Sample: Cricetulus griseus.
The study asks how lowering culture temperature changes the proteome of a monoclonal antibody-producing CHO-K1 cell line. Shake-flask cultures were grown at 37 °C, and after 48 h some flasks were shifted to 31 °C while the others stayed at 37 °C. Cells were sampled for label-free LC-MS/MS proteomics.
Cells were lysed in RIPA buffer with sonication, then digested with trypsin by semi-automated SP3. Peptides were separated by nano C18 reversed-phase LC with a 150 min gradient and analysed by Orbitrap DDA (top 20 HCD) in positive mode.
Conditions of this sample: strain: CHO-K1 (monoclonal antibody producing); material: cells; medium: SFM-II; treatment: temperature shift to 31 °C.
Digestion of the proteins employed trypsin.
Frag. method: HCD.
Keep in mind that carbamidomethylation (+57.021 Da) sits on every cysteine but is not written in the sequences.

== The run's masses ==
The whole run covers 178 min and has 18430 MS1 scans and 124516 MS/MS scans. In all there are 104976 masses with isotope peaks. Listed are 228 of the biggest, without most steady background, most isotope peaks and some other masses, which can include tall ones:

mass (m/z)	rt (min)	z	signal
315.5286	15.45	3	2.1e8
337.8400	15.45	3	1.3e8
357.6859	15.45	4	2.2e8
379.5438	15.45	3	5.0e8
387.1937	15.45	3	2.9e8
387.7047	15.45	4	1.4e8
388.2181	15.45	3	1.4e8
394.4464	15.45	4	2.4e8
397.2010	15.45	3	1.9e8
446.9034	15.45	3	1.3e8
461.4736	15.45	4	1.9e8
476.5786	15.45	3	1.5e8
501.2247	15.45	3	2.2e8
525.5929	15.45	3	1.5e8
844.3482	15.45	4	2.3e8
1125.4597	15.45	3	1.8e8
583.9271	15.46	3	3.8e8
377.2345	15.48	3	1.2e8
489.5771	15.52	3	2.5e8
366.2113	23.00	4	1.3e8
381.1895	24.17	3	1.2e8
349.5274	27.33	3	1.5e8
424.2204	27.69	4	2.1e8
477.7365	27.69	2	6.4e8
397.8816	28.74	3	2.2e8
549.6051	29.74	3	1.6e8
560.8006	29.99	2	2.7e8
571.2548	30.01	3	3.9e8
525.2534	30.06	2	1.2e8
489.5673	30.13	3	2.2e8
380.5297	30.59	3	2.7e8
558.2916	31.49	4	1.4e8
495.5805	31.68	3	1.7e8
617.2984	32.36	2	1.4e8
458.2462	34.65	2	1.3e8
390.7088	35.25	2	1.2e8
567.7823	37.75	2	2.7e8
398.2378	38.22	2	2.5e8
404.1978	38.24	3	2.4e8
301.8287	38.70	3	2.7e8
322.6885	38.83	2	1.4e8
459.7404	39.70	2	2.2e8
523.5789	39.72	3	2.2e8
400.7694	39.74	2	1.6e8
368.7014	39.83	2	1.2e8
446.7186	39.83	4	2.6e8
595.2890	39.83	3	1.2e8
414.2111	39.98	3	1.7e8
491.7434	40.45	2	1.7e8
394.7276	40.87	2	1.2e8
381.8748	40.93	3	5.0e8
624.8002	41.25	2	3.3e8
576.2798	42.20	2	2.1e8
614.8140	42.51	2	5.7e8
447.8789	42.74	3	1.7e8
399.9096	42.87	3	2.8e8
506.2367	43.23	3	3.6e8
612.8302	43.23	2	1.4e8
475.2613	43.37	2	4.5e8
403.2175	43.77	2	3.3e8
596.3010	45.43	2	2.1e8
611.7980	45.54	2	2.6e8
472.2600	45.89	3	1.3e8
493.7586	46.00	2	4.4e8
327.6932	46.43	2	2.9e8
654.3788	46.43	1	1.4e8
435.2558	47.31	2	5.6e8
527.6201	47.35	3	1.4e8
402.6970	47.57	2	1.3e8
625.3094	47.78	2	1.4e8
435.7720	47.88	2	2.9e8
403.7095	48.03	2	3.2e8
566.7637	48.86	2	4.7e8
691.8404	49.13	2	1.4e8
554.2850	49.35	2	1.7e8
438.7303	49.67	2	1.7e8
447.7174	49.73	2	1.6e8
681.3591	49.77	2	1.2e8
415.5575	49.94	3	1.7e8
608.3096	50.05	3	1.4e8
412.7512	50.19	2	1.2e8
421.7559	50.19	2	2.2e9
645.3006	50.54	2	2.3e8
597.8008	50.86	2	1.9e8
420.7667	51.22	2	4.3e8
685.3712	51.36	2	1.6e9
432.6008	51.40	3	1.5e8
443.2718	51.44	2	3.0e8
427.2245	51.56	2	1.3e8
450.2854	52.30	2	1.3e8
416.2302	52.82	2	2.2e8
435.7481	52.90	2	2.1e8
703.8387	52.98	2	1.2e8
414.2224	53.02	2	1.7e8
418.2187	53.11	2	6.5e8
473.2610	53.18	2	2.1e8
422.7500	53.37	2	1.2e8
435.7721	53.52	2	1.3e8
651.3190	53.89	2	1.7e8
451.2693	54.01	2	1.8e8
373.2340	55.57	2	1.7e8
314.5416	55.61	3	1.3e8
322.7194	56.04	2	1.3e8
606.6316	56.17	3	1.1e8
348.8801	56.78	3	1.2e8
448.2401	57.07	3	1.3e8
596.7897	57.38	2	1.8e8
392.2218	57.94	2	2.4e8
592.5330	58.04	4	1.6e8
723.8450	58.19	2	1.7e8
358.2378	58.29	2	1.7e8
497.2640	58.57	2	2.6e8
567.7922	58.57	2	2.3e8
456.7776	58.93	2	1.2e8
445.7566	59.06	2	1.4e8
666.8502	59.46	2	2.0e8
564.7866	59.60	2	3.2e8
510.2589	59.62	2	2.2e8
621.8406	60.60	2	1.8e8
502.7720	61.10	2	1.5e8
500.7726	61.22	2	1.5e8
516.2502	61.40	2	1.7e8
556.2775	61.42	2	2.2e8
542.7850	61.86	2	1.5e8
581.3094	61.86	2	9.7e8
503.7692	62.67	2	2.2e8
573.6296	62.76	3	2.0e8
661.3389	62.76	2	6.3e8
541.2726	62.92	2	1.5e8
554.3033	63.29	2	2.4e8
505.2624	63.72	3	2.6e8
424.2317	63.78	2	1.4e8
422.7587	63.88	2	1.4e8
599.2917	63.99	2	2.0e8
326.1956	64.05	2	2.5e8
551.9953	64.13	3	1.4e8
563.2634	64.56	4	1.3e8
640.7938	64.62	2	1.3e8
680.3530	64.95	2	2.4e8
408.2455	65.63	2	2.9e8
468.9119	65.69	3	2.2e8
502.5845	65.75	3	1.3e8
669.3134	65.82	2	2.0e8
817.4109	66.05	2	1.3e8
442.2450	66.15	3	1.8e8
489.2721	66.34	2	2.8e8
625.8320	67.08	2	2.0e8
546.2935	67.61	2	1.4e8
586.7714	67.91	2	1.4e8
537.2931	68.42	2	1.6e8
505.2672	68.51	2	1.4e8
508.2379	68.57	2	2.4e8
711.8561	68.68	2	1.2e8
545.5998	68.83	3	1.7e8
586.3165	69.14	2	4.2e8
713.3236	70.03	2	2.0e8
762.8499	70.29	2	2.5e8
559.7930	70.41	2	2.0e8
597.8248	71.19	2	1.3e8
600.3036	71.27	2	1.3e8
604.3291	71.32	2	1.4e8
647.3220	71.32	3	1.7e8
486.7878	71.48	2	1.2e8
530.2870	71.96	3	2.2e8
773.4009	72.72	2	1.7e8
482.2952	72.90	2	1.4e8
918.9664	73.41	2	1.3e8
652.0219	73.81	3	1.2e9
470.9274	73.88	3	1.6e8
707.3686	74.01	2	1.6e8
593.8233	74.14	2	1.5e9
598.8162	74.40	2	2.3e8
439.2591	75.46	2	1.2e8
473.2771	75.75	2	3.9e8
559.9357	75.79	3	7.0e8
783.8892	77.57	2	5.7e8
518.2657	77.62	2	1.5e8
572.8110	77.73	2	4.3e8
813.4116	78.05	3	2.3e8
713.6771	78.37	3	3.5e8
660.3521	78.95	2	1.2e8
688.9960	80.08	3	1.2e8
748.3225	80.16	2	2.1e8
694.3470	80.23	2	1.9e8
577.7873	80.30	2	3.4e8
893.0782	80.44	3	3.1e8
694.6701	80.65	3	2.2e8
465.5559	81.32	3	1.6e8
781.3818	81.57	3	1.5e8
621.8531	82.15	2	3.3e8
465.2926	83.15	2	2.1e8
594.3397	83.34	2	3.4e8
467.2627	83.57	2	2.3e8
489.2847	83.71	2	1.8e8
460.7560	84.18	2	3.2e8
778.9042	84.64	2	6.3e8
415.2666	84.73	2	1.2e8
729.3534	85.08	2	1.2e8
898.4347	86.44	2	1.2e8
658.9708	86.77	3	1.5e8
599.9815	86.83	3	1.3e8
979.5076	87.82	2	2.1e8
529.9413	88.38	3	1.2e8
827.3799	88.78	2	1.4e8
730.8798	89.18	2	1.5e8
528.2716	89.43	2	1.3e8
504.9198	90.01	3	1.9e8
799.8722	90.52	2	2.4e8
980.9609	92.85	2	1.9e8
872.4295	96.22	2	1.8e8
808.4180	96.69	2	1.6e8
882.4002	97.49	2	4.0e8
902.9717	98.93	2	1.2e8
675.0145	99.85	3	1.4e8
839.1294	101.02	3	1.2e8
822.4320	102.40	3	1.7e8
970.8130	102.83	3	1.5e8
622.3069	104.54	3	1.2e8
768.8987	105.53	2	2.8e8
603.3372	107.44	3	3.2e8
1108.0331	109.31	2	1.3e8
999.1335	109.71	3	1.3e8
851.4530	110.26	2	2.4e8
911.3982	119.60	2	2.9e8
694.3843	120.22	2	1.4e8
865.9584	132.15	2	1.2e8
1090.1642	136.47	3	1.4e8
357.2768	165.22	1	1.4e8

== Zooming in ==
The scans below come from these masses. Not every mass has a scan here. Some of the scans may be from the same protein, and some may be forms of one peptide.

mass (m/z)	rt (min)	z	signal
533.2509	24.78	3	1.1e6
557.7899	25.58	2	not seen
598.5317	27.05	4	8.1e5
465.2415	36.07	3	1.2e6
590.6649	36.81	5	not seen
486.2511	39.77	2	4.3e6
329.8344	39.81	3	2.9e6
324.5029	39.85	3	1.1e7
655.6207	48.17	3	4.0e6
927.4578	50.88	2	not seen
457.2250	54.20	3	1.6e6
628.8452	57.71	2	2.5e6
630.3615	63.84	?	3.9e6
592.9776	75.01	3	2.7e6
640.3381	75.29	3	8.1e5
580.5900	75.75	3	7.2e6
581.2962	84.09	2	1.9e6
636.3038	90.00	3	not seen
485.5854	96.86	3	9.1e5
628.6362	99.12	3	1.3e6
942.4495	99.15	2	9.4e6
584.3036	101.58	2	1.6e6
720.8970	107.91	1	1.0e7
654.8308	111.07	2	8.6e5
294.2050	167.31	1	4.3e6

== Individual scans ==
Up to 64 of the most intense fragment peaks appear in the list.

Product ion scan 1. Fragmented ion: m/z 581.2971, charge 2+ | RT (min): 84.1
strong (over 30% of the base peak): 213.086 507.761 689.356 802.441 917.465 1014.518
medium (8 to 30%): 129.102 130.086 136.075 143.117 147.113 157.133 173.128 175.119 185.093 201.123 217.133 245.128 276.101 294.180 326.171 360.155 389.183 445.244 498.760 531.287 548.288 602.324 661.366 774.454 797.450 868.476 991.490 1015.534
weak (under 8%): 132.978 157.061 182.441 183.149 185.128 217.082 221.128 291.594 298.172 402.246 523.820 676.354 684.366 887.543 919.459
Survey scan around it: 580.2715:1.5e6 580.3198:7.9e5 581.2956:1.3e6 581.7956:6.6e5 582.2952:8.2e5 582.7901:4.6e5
Interpretation: FPDLSAELNR
Reliability: confident
Runners-up: none
From: DNA mismatch repair protein (Msh6, A0A9J7JJD7)
What each peak is: 173.128 LS-28 internal, 175.119 y1, 185.093 PD-28 internal, 201.123 LS internal, 213.086 PD internal, 217.133 a2, 245.128 b2, 326.171 PDL internal, 360.155 b3, 402.246 y3, 498.760 y9-18^2, 507.761 y9^2, 531.287 y4, 602.324 y5, 689.356 y6, 802.441 y7, 917.465 y8, 1014.518 y9

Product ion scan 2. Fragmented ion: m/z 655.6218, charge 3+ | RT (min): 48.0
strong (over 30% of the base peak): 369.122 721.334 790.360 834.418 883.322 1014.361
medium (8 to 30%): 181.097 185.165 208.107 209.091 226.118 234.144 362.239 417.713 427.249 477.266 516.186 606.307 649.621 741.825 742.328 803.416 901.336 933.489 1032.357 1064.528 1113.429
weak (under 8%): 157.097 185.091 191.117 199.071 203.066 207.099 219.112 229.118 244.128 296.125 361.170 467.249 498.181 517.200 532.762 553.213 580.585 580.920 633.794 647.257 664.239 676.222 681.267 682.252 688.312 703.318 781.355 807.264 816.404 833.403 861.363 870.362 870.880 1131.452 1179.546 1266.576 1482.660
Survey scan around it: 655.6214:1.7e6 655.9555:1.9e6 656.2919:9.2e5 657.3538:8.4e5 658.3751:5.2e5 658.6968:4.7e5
Interpretation: QPCPSESDMVIDEDKSK
Reliability: confident
Runners-up: none
From: PC4 and SFRS1-interacting protein (Psip1, A0A061IJB5)
What each peak is: 157.097 PS-28 internal, 185.091 PS internal, 203.066 SD internal, 208.107 b2-18, 209.091 b2-17, 226.118 b2, 229.118 ID internal, 234.144 y2, 244.128 DK internal, 361.170 y6^2, 362.239 y3, 369.122 b3-17, 417.713 y7^2, 467.249 y8^2, 477.266 y4, 532.762 y9^2, 553.213 b5-17, 580.585 y15^3, 580.920 y15^3 isotope, 606.307 y5, 633.794 y11^2, 649.621 parent-18^3, 681.267 b6-18, 682.252 b6-17, 703.318 y6-18, 721.334 y6, 741.825 y13^2, 742.328 y13^2 isotope, 781.355 y14-18^2, 790.360 y14^2, 816.404 y7-18, 834.418 y7, 861.363 y15-18^2, 870.362 y15^2, 883.322 b8-18, 901.336 b8, 933.489 y8, 1014.361 b9-18, 1032.357 b9, 1064.528 y9, 1113.429 b10-18, 1131.452 b10, 1179.546 y10, 1266.576 y11, 1482.660 y13

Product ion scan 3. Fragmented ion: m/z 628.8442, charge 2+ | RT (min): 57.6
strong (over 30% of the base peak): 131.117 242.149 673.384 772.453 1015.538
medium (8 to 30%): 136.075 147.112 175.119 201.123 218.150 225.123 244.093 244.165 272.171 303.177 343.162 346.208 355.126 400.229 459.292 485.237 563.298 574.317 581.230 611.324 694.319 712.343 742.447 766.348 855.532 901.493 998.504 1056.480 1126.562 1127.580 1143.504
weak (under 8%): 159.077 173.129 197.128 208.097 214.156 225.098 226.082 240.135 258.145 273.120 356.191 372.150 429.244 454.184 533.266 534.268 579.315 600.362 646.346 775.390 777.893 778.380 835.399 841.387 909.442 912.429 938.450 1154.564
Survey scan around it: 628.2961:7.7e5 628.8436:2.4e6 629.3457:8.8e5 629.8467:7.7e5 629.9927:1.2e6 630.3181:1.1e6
Interpretation: LQNEVVDLQAK
Reliability: confident
Runners-up: none
From: FYVE and coiled-coil domain-containing protein 1 (I79_015451, G3HWT7)
What each peak is: 147.112 y1, 201.123 y2-17, 214.156 a2, 218.150 y2, 225.123 b2-17, 226.082 NE-18 internal, 242.149 b2, 244.093 NE internal, 343.162 NEV internal, 346.208 y3, 356.191 b3, 372.150 QNE internal, 459.292 y4, 485.237 b4, 563.298 y10-18^2, 574.317 y5, 673.384 y6, 772.453 y7, 901.493 y8, 998.504 y9-17, 1015.538 y9, 1126.562 y10-17

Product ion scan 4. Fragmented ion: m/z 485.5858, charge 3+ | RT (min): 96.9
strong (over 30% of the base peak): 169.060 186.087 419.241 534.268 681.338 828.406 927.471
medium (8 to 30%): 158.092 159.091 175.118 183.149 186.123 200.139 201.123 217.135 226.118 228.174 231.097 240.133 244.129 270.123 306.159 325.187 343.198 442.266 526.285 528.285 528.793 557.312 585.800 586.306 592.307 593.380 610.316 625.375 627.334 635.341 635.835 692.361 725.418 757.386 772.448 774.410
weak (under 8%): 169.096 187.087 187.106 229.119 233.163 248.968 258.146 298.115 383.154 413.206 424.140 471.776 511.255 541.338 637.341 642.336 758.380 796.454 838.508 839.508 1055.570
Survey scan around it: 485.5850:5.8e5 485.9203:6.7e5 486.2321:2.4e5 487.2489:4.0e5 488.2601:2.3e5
Interpretation: ANVDKVFFDLMR
Reliability: confident
Runners-up: none
From: small monomeric GTPase (Ralb, A0A3L7HKI1)
What each peak is: 158.092 a2, 169.060 b2-17, 175.118 y1, 186.087 b2, 201.123 DL-28 internal, 229.119 DL internal, 244.129 DK internal, 306.159 y2, 343.198 VDK internal, 383.154 b4-17, 419.241 y3, 442.266 VDKV internal, 511.255 b5-17, 528.285 b5, 534.268 y4, 585.800 y9^2, 586.306 y9^2 isotope, 610.316 b6-17, 627.334 b6, 635.341 y10^2, 681.338 y5, 692.361 y11^2, 757.386 b7-17, 774.410 b7, 828.406 y6, 927.471 y7, 1055.570 y8

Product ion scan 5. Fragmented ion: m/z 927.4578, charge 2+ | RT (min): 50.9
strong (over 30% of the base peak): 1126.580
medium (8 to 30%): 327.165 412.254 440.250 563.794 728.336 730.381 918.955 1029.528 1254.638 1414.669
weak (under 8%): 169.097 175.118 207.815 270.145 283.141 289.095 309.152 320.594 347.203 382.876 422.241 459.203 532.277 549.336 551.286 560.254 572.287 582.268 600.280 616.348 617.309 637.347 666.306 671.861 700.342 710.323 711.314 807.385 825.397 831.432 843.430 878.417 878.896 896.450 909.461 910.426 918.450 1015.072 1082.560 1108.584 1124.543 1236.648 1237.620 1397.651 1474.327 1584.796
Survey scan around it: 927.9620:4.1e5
Interpretation: PATGICQPPTTPTGQATR
Reliability: confident
Runners-up: none
From: LOW QUALITY PROTEIN: la-related protein 1 isoform X2 (Larp1, A0A8C2MEK4)
What each peak is: 169.097 b2, 175.118 y1, 270.145 b3, 289.095 CQ internal, 309.152 b4-18, 327.165 b4, 347.203 y3, 412.254 a5, 422.241 b5-18, 440.250 b5, 459.203 GICQ internal, 532.277 y5, 563.794 y11^2, 572.287 a6, 582.268 b6-18, 600.280 b6, 700.342 a7, 710.323 b7-18, 711.314 b7-17, 728.336 b7, 730.381 y7, 807.385 b8-18, 825.397 b8, 831.432 y8, 918.450 parent-18^2, 918.955 parent-17^2, 1029.528 y10, 1108.584 y11-18, 1124.543 b11, 1126.580 y11, 1236.648 y12-18, 1237.620 y12-17, 1254.638 y12, 1397.651 y13-17, 1414.669 y13, 1584.796 y15

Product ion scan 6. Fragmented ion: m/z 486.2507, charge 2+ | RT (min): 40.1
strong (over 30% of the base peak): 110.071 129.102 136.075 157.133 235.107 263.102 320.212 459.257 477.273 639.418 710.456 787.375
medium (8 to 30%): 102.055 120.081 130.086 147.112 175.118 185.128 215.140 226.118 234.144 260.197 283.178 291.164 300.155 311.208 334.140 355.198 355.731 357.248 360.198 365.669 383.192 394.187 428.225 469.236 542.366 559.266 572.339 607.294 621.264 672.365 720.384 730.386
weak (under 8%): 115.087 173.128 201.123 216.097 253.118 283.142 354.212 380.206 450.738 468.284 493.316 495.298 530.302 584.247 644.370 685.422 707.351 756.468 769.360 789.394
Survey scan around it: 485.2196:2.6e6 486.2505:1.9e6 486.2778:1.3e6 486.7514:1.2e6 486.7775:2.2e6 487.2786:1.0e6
Interpretation: ALDLMHSGK
Reliability: confident
Runners-up: none
From: S-(hydroxymethyl)glutathione dehydrogenase (Adh5, A0A061ILB4)
What each peak is: 110.071 immonium H, 129.102 y1-18, 130.086 y1-17, 147.112 y1, 157.133 a2, 185.128 b2, 291.164 y3, 300.155 b3, 394.187 y7^2, 428.225 y4, 450.738 y8^2, 559.266 y5, 769.360 y7-18, 787.375 y7
Probable second peptide in the scan: DFAPGKPLK, 2+, precursor 486.78. Ions: 260.197 y2, 263.102 b2, 334.140 b3, 357.248 y3, 542.366 y5, 639.418 y6, 710.456 y7

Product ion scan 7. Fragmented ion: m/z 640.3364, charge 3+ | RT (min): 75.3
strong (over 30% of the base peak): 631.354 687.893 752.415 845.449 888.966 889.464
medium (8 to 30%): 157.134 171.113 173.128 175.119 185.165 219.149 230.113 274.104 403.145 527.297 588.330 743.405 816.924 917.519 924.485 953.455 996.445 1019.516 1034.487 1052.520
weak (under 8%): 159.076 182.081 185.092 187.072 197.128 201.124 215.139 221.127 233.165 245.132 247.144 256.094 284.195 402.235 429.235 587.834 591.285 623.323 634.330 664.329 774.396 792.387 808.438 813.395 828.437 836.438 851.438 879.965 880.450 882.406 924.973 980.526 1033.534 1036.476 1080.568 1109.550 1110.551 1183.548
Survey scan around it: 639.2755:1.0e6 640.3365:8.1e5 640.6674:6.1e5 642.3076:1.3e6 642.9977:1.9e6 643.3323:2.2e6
Interpretation: AASGEEISTRPFQLVTGR
Reliability: confident
Runners-up: none
From: S-(hydroxymethyl)glutathione dehydrogenase (Adh5, A0A061ILB4)
What each peak is: 159.076 AS internal, 173.128 IS-28 internal, 175.119 y1, 187.072 GE internal, 201.124 IS internal, 230.113 b3, 256.094 SGE-18 internal, 274.104 SGE internal, 403.145 SGEE internal, 587.834 y10^2, 631.354 y11^2, 634.330 parent-18^3, 687.893 y12^2, 743.405 y13-18^2, 752.415 y13^2, 836.438 y15-18^2, 845.449 y15^2, 879.965 y16-18^2, 880.450 y16-17^2, 888.966 y16^2, 889.464 y16^2 isotope, 917.519 y8, 924.485 y17^2

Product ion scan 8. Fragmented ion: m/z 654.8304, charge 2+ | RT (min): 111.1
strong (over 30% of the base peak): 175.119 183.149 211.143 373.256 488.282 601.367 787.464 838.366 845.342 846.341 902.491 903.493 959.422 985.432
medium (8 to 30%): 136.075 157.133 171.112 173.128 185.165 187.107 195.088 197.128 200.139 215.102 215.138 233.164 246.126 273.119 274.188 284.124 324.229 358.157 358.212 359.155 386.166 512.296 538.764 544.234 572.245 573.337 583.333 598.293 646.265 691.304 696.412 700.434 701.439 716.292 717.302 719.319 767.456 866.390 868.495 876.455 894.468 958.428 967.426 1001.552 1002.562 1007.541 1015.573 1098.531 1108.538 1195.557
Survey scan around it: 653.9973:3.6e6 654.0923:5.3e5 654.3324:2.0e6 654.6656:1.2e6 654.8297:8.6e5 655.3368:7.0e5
Interpretation: LPIFFFGTHET
Reliability: confident
Runners-up: none
From: PC4 and SFRS1-interacting protein (Psip1, A0A061IJB5)
What each peak is: 183.149 a2, 211.143 b2, 324.229 b3, 358.212 PIF internal, 386.166 y3, 544.234 y5, 598.293 y10^2, 691.304 y6, 838.366 y7, 967.426 y8-18, 985.432 y8, 1098.531 y9, 1195.557 y10

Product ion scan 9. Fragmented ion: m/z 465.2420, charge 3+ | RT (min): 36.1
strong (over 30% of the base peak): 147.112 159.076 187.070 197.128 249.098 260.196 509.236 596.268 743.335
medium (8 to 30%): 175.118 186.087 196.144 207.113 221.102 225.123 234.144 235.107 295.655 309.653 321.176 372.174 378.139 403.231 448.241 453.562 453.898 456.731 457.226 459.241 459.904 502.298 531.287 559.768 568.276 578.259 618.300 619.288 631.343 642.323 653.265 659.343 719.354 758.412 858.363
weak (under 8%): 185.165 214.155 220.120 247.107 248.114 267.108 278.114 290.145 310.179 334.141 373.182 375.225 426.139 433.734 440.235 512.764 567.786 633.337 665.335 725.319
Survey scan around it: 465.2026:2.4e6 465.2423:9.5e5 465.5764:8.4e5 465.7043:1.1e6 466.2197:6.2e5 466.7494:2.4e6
Interpretation: QLQEHVQQLDR
Reliability: confident
Runners-up: none
From: FYVE and coiled-coil domain-containing protein 1 (I79_015451, G3HWT7)
What each peak is: 175.118 y1, 214.155 a2, 225.123 b2-17, 290.145 y2, 309.653 b5-18^2, 321.176 y5-18^2, 403.231 y3, 448.241 y7^2, 459.241 parent-18^3, 512.764 y8^2, 531.287 y4, 567.786 y9-18^2, 568.276 y9-17^2, 618.300 b5-18, 619.288 b5-17, 633.337 y10^2, 642.323 y5-17, 659.343 y5, 758.412 y6
Probable second peptide in the scan: ADFSGMSSK, 2+, precursor 465.20. Ions: 147.112 y1, 187.070 b2, 234.144 y2, 334.141 b3, 509.236 y5, 596.268 y6, 743.335 y7, 858.363 y8

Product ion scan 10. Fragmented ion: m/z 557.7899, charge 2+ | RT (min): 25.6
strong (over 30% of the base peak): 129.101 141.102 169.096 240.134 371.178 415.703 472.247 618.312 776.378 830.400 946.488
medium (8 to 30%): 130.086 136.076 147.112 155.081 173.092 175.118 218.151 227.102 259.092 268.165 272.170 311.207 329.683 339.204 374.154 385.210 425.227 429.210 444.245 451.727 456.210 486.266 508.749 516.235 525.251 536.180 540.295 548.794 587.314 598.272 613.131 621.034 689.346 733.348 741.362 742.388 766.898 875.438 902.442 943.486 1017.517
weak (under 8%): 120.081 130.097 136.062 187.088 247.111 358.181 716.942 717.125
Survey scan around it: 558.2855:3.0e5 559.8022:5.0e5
Interpretation: PAAVSASSPEAK
Reliability: confident
Runners-up: none
From: DNA mismatch repair protein (Msh6, A0A9J7JJD7)
What each peak is: 129.101 y1-18, 130.086 y1-17, 141.102 a2, 147.112 y1, 169.096 b2, 218.151 y2, 240.134 b3, 311.207 a4, 339.204 b4, 444.245 y4, 548.794 parent-18^2, 618.312 y6, 689.346 y7, 776.378 y8, 875.438 y9, 946.488 y10, 1017.517 y11

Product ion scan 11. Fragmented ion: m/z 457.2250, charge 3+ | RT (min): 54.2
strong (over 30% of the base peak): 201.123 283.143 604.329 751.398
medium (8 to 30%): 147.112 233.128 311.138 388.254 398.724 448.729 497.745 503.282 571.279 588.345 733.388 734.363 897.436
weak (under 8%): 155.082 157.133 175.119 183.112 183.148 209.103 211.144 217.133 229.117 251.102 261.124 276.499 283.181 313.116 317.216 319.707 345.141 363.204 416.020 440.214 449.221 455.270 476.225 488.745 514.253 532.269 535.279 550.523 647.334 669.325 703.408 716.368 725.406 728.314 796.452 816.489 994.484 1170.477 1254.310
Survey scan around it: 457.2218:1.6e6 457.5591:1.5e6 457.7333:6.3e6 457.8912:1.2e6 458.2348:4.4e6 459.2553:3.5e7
Interpretation: DIFPYSENKEK
Reliability: confident
Runners-up: none
From: PC4 and SFRS1-interacting protein (Psip1, A0A061IJB5)
What each peak is: 147.112 y1, 201.123 a2, 229.117 b2, 440.214 y7-18^2, 449.221 y7^2, 488.745 y8-18^2, 497.745 y8^2, 571.279 y9^2, 647.334 y5, 734.363 y6, 897.436 y7, 994.484 y8
Probable second peptide in the scan: YFTDAGLK, 2+, precursor 457.73. Ions: 311.138 b2, 317.216 y3, 388.254 y4, 503.282 y5, 604.329 y6, 751.398 y7

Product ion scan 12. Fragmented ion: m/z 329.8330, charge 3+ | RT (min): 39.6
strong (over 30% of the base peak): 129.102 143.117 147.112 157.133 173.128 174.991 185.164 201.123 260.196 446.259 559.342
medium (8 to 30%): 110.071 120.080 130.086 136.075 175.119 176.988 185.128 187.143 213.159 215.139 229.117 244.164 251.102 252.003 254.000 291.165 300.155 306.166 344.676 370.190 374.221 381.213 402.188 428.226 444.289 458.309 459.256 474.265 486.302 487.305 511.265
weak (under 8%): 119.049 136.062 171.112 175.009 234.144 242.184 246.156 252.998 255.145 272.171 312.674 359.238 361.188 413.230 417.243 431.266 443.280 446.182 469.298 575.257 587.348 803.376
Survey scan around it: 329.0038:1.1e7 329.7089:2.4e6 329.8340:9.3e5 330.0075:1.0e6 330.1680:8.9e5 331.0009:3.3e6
Relative to scan 6, the neutral mass is about 15.99 Da heavier. Shared peaks include that scan's b2, b3, y1, y3 and y4. Shifted by that mass, divided by the ion's charge: scan 6's y5 to 575.257, y7 to 803.376, y7^2 to 402.188.
Interpretation: ALDLM(+15.99)HSGK
Reliability: confident
Runners-up: none
From: S-(hydroxymethyl)glutathione dehydrogenase (Adh5, A0A061ILB4)
What each peak is: 110.071 immonium H, 129.102 y1-18, 130.086 y1-17, 147.112 y1, 157.133 a2, 185.128 b2, 291.165 y3, 300.155 b3, 312.674 y6-64^2, 344.676 y6^2, 370.190 y7-64^2, 402.188 y7^2, 428.226 y4, 511.265 y5-64, 575.257 y5, 803.376 y7

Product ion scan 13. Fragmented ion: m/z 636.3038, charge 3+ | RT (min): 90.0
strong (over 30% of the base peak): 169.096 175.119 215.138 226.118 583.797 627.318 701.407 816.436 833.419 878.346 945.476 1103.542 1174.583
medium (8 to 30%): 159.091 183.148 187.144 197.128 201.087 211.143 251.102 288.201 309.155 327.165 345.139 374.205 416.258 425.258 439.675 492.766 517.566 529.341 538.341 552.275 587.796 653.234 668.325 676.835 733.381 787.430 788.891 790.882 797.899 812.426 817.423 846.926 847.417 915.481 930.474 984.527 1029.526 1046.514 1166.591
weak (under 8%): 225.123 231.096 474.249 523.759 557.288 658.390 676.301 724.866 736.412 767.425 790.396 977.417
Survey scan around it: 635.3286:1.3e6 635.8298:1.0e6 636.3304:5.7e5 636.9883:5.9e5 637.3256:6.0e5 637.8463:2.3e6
Interpretation: AGDTVIPLYVPQCGECK
Reliability: fairly confident
Runners-up: none
From: S-(hydroxymethyl)glutathione dehydrogenase (Adh5, A0A061ILB4)
What each peak is: 345.139 b4, 439.675 y7^2, 557.288 b6, 653.234 y5, 767.425 b8, 878.346 y7, 977.417 y8

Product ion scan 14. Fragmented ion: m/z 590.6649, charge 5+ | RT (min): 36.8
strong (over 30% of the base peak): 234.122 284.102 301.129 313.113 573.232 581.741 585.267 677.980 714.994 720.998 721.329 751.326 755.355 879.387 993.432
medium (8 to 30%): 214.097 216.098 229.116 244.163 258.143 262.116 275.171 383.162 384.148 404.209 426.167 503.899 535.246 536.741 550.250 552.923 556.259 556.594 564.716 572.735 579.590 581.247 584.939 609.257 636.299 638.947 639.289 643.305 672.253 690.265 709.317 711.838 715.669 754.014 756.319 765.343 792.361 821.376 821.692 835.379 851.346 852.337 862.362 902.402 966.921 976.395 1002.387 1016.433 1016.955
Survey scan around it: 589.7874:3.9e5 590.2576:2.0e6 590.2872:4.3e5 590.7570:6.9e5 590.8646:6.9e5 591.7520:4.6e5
Interpretation: QSNASSDVEVEEKETVSKEDTDHEEK
Reliability: fairly confident
Runners-up: none
From: PC4 and SFRS1-interacting protein (Psip1, A0A061IJB5)
What each peak is: 216.098 b2, 258.143 y2-18, 313.113 b3-17, 383.162 b4-18, 384.148 b4-17, 609.257 y10^2, 672.253 b7-18, 677.980 y17^3, 690.265 b7, 709.317 y12^2, 720.998 y18^3, 721.329 y18^3 isotope, 754.014 y19^3, 765.343 y13-17^2, 792.361 y20^3, 821.376 y21^3, 902.402 y15^2, 966.921 y16^2, 1002.387 y8
Probable second peptide in the scan: WNQDTMEQK, 2+, precursor 590.26. Ions: 275.171 y2, 301.129 b2, 404.209 y3, 636.299 y5, 751.326 y6, 879.387 y7

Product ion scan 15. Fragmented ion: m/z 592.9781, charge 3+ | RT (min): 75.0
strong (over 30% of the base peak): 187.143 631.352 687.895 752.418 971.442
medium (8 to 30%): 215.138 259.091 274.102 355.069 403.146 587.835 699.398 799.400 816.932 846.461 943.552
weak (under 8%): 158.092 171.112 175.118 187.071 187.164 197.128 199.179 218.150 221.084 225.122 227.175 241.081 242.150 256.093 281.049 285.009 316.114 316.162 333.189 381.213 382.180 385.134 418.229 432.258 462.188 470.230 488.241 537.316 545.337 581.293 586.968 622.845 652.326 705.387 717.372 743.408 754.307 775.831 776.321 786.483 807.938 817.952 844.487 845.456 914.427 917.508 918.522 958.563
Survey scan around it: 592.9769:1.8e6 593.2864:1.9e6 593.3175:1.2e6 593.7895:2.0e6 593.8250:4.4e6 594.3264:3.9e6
Against scan 7, this peptide measures about 142.07 Da lighter. Shared peaks include scan 7's y1, y8, y10^2, y11^2, y12^2, y13^2 and y15^2.
Interpretation: SGEEISTRPFQLVTGR
Reliability: confident
Runners-up: none
From: S-(hydroxymethyl)glutathione dehydrogenase (Adh5, A0A061ILB4)
What each peak is: 158.092 y1-17, 175.118 y1, 187.071 GE internal, 241.081 EE-18 internal, 242.150 QL internal, 256.093 b3-18, 259.091 EE internal, 274.102 b3, 316.114 GEE internal, 316.162 y3-17, 333.189 y3, 385.134 b4-18, 403.146 b4, 432.258 y4, 470.230 b9-18^2, 537.316 y9^2, 545.337 y5, 586.968 parent-18^3, 587.835 y10^2, 622.845 y11-17^2, 631.352 y11^2, 687.895 y12^2, 743.408 y13-18^2, 752.418 y13^2, 807.938 y14-18^2, 816.932 y14^2, 845.456 y15^2, 917.508 y8

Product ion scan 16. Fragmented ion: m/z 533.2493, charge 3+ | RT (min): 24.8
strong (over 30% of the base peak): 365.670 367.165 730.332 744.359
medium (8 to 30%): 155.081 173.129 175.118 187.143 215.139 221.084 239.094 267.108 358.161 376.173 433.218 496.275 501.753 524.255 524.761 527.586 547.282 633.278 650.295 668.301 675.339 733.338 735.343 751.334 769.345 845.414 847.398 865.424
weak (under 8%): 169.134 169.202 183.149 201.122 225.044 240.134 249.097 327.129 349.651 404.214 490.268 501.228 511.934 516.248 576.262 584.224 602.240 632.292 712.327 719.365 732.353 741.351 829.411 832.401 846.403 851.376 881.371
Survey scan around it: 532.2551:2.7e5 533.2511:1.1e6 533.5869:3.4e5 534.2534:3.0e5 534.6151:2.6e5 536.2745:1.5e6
Interpretation: EHVSNTTVPGGDQEK
Reliability: confident
Runners-up: none
From: FYVE and coiled-coil domain-containing protein 1 (I79_015451, G3HWT7)
What each peak is: 155.081 PG internal, 173.129 TV-28 internal, 201.122 TV internal, 249.097 b2-18, 267.108 b2, 327.129 PGGD internal, 365.670 y7^2, 376.173 b7-18^2, 404.214 y3, 501.228 y4-18, 516.248 y10^2, 527.586 parent-17^3, 576.262 y5, 633.278 y6, 650.295 b6-18, 668.301 b6, 712.327 y7-18, 730.332 y7, 741.351 a7, 751.334 b7-18, 769.345 b7, 829.411 y8, 851.376 b8-17

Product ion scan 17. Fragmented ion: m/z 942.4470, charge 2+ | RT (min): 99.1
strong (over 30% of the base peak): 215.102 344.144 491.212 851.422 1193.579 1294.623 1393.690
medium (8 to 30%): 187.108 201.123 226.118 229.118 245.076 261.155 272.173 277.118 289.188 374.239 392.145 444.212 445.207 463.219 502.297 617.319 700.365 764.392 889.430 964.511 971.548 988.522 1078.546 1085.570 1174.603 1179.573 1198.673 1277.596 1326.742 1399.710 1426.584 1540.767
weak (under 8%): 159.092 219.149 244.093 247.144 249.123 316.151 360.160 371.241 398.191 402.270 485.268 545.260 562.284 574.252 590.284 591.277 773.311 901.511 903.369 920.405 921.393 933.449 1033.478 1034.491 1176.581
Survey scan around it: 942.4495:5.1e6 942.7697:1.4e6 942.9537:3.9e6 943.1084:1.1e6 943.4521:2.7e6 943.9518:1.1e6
Interpretation: VDEFVTDNLSFDQINK
Reliability: confident
Runners-up: none
From: S-(hydroxymethyl)glutathione dehydrogenase (Adh5, A0A061ILB4)
What each peak is: 187.108 a2, 201.123 VT internal, 215.102 b2, 219.149 FV-28 internal, 244.093 DQ internal, 245.076 DE internal, 247.144 FV internal, 249.123 EF-28 internal, 261.155 y2, 277.118 EF internal, 316.151 a3, 344.144 b3, 374.239 y3, 392.145 DEF internal, 463.219 a4, 485.268 y4-17, 491.212 b4, 502.297 y4, 562.284 a5, 590.284 b5, 617.319 y5, 764.392 y6, 851.422 y7, 903.369 b8-17, 920.405 b8, 933.449 parent-18^2, 964.511 y8, 1033.478 b9, 1078.546 y9, 1193.579 y10, 1277.596 y11-17, 1294.623 y11, 1393.690 y12, 1540.767 y13
Probable second peptide in the scan: VEMFFKDDANNDPQWSEEQLIAAK, 3+, precursor 942.44. Ions: 229.118 b2, 289.188 y3, 360.160 b3, 402.270 y4, 988.522 y9, 1174.603 y10, 1399.710 y12, 1426.584 b12

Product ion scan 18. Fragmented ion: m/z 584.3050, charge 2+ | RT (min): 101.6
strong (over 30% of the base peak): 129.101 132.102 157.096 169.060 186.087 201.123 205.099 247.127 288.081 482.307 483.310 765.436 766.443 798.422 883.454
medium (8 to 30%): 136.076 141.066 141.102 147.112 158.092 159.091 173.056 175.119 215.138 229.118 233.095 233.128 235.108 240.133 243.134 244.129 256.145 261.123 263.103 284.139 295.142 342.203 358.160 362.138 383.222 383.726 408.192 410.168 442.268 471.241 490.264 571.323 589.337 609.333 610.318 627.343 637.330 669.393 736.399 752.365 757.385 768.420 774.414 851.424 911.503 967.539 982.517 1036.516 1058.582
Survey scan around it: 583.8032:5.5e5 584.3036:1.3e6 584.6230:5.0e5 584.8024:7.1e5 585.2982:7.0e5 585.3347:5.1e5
Against scan 4, the neutral mass is about 287.14 Da lighter. The peaks in common include that scan's b2, b6 and b7. Moved by the same mass: that scan's y3 to 132.102 (y1 here), y4 to 247.127 (y2 here), y8 to 768.420 (y6 here).
Interpretation: ANVDKVFFDL
Reliability: confident
Runners-up: none
From: small monomeric GTPase (Ralb, A0A3L7HKI1)
What each peak is: 132.102 y1, 158.092 a2, 169.060 b2-17, 186.087 b2, 229.118 y2-18, 247.127 y2, 410.168 FFD internal, 442.268 VDKV internal, 490.264 DKVF internal, 609.333 b6-18, 610.318 b6-17, 627.343 b6, 757.385 b7-17, 768.420 y6, 774.414 b7, 883.454 y7, 982.517 y8, 1036.516 b9

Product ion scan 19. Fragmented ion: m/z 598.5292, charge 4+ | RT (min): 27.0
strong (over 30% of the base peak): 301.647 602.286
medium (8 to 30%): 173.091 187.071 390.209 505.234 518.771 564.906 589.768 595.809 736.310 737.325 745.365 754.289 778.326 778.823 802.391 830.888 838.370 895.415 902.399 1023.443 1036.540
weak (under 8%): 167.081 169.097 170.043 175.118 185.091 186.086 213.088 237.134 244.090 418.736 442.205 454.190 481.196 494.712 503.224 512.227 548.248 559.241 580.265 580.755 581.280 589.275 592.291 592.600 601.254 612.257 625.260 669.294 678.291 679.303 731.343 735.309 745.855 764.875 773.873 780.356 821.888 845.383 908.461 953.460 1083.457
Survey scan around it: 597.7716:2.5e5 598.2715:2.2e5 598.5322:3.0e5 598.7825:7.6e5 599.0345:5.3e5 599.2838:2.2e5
Interpretation: KKPAPDAQAEPGPSDGGGEPDGSAR
Reliability: fairly confident
Runners-up: none
From: LOW QUALITY PROTEIN: la-related protein 1 isoform X2 (Larp1, A0A8C2MEK4)
What each peak is: 167.081 PS-18 internal, 169.097 PA internal, 175.118 y1, 185.091 PS internal, 187.071 DA internal, 213.088 PD internal, 244.090 GGE internal, 301.647 y6^2, 390.209 y4, 418.736 b8^2, 454.190 PGPSD internal, 505.234 y5, 518.771 b10^2, 595.809 b12^2, 601.254 y13^2, 602.286 y6, 612.257 PDAQAE internal, 669.294 y15-18^2, 678.291 y15^2, 745.365 b15^2, 764.875 b16-18^2, 773.873 b16^2, 778.326 y17^2, 778.823 y17^2 isotope, 802.391 b17^2, 821.888 b18-18^2, 830.888 b18^2, 845.383 y9, 895.415 b19^2, 902.399 y10, 1036.540 b10

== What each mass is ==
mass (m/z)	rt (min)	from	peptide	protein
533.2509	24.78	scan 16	EHVSNTTVPGGDQEK	FYVE and coiled-coil domain-containing protein 1 (G3HWT7)
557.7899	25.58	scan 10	PAAVSASSPEAK	Msh6
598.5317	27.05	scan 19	KKPAPDAQAEPGPSDGGGEPDGSAR	Larp1
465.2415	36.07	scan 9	QLQEHVQQLDR	FYVE and coiled-coil domain-containing protein 1 (G3HWT7)
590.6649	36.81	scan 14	QSNASSDVEVEEKETVSKEDTDHEEK	Psip1
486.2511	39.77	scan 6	ALDLMHSGK	Adh5
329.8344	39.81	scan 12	ALDLM(+15.99)HSGK	Adh5
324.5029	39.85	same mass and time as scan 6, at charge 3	ALDLMHSGK	Adh5
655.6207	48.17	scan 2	QPCPSESDMVIDEDKSK	Psip1
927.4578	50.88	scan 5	PATGICQPPTTPTGQATR	Larp1
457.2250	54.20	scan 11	DIFPYSENKEK	Psip1
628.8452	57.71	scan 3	LQNEVVDLQAK	FYVE and coiled-coil domain-containing protein 1 (G3HWT7)
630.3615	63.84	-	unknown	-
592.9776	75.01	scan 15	SGEEISTRPFQLVTGR	Adh5
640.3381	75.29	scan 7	AASGEEISTRPFQLVTGR	Adh5
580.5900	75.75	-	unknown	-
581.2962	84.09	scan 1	FPDLSAELNR	Msh6
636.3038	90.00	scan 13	AGDTVIPLYVPQCGECK	Adh5
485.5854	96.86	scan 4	ANVDKVFFDLMR	Ralb
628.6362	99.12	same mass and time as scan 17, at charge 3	VDEFVTDNLSFDQINK	Adh5
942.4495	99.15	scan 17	VDEFVTDNLSFDQINK	Adh5
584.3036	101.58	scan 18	ANVDKVFFDL	Ralb
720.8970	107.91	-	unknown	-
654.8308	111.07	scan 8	LPIFFFGTHET	Psip1
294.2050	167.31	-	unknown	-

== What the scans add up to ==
- Scans 1 and 10: 2 peptides of DNA mismatch repair protein (Msh6, A0A9J7JJD7). These scans cover residues 56-67 and 899-908 of its 1358 residues.
- Scans 2, 8, 11 and 14: 4 peptides of PC4 and SFRS1-interacting protein (Psip1, A0A061IJB5). These scans cover residues 40-50, 57-67, 101-126 and 201-217 of its 529 residues.
- Scans 3, 9 and 16: 3 peptides of FYVE and coiled-coil domain-containing protein 1 (I79_015451, G3HWT7). These scans cover residues 285-295, 614-628 and 798-808 of its 1488 residues.
- Scans 4 and 18: 2 peptides of small monomeric GTPase (Ralb, A0A3L7HKI1). These scans cover residues 163-174 of its 206 residues.
- Scans 5 and 19: 2 peptides of LOW QUALITY PROTEIN: la-related protein 1 isoform X2 (Larp1, A0A8C2MEK4). These scans cover residues 26-50 and 1038-1055 of its 1072 residues.
- Scans 6, 7, 12, 13, 15 and 17: 5 peptides of S-(hydroxymethyl)glutathione dehydrogenase (Adh5, A0A061ILB4). These scans cover residues 85-101, 295-312 and 342-366 of its 374 residues.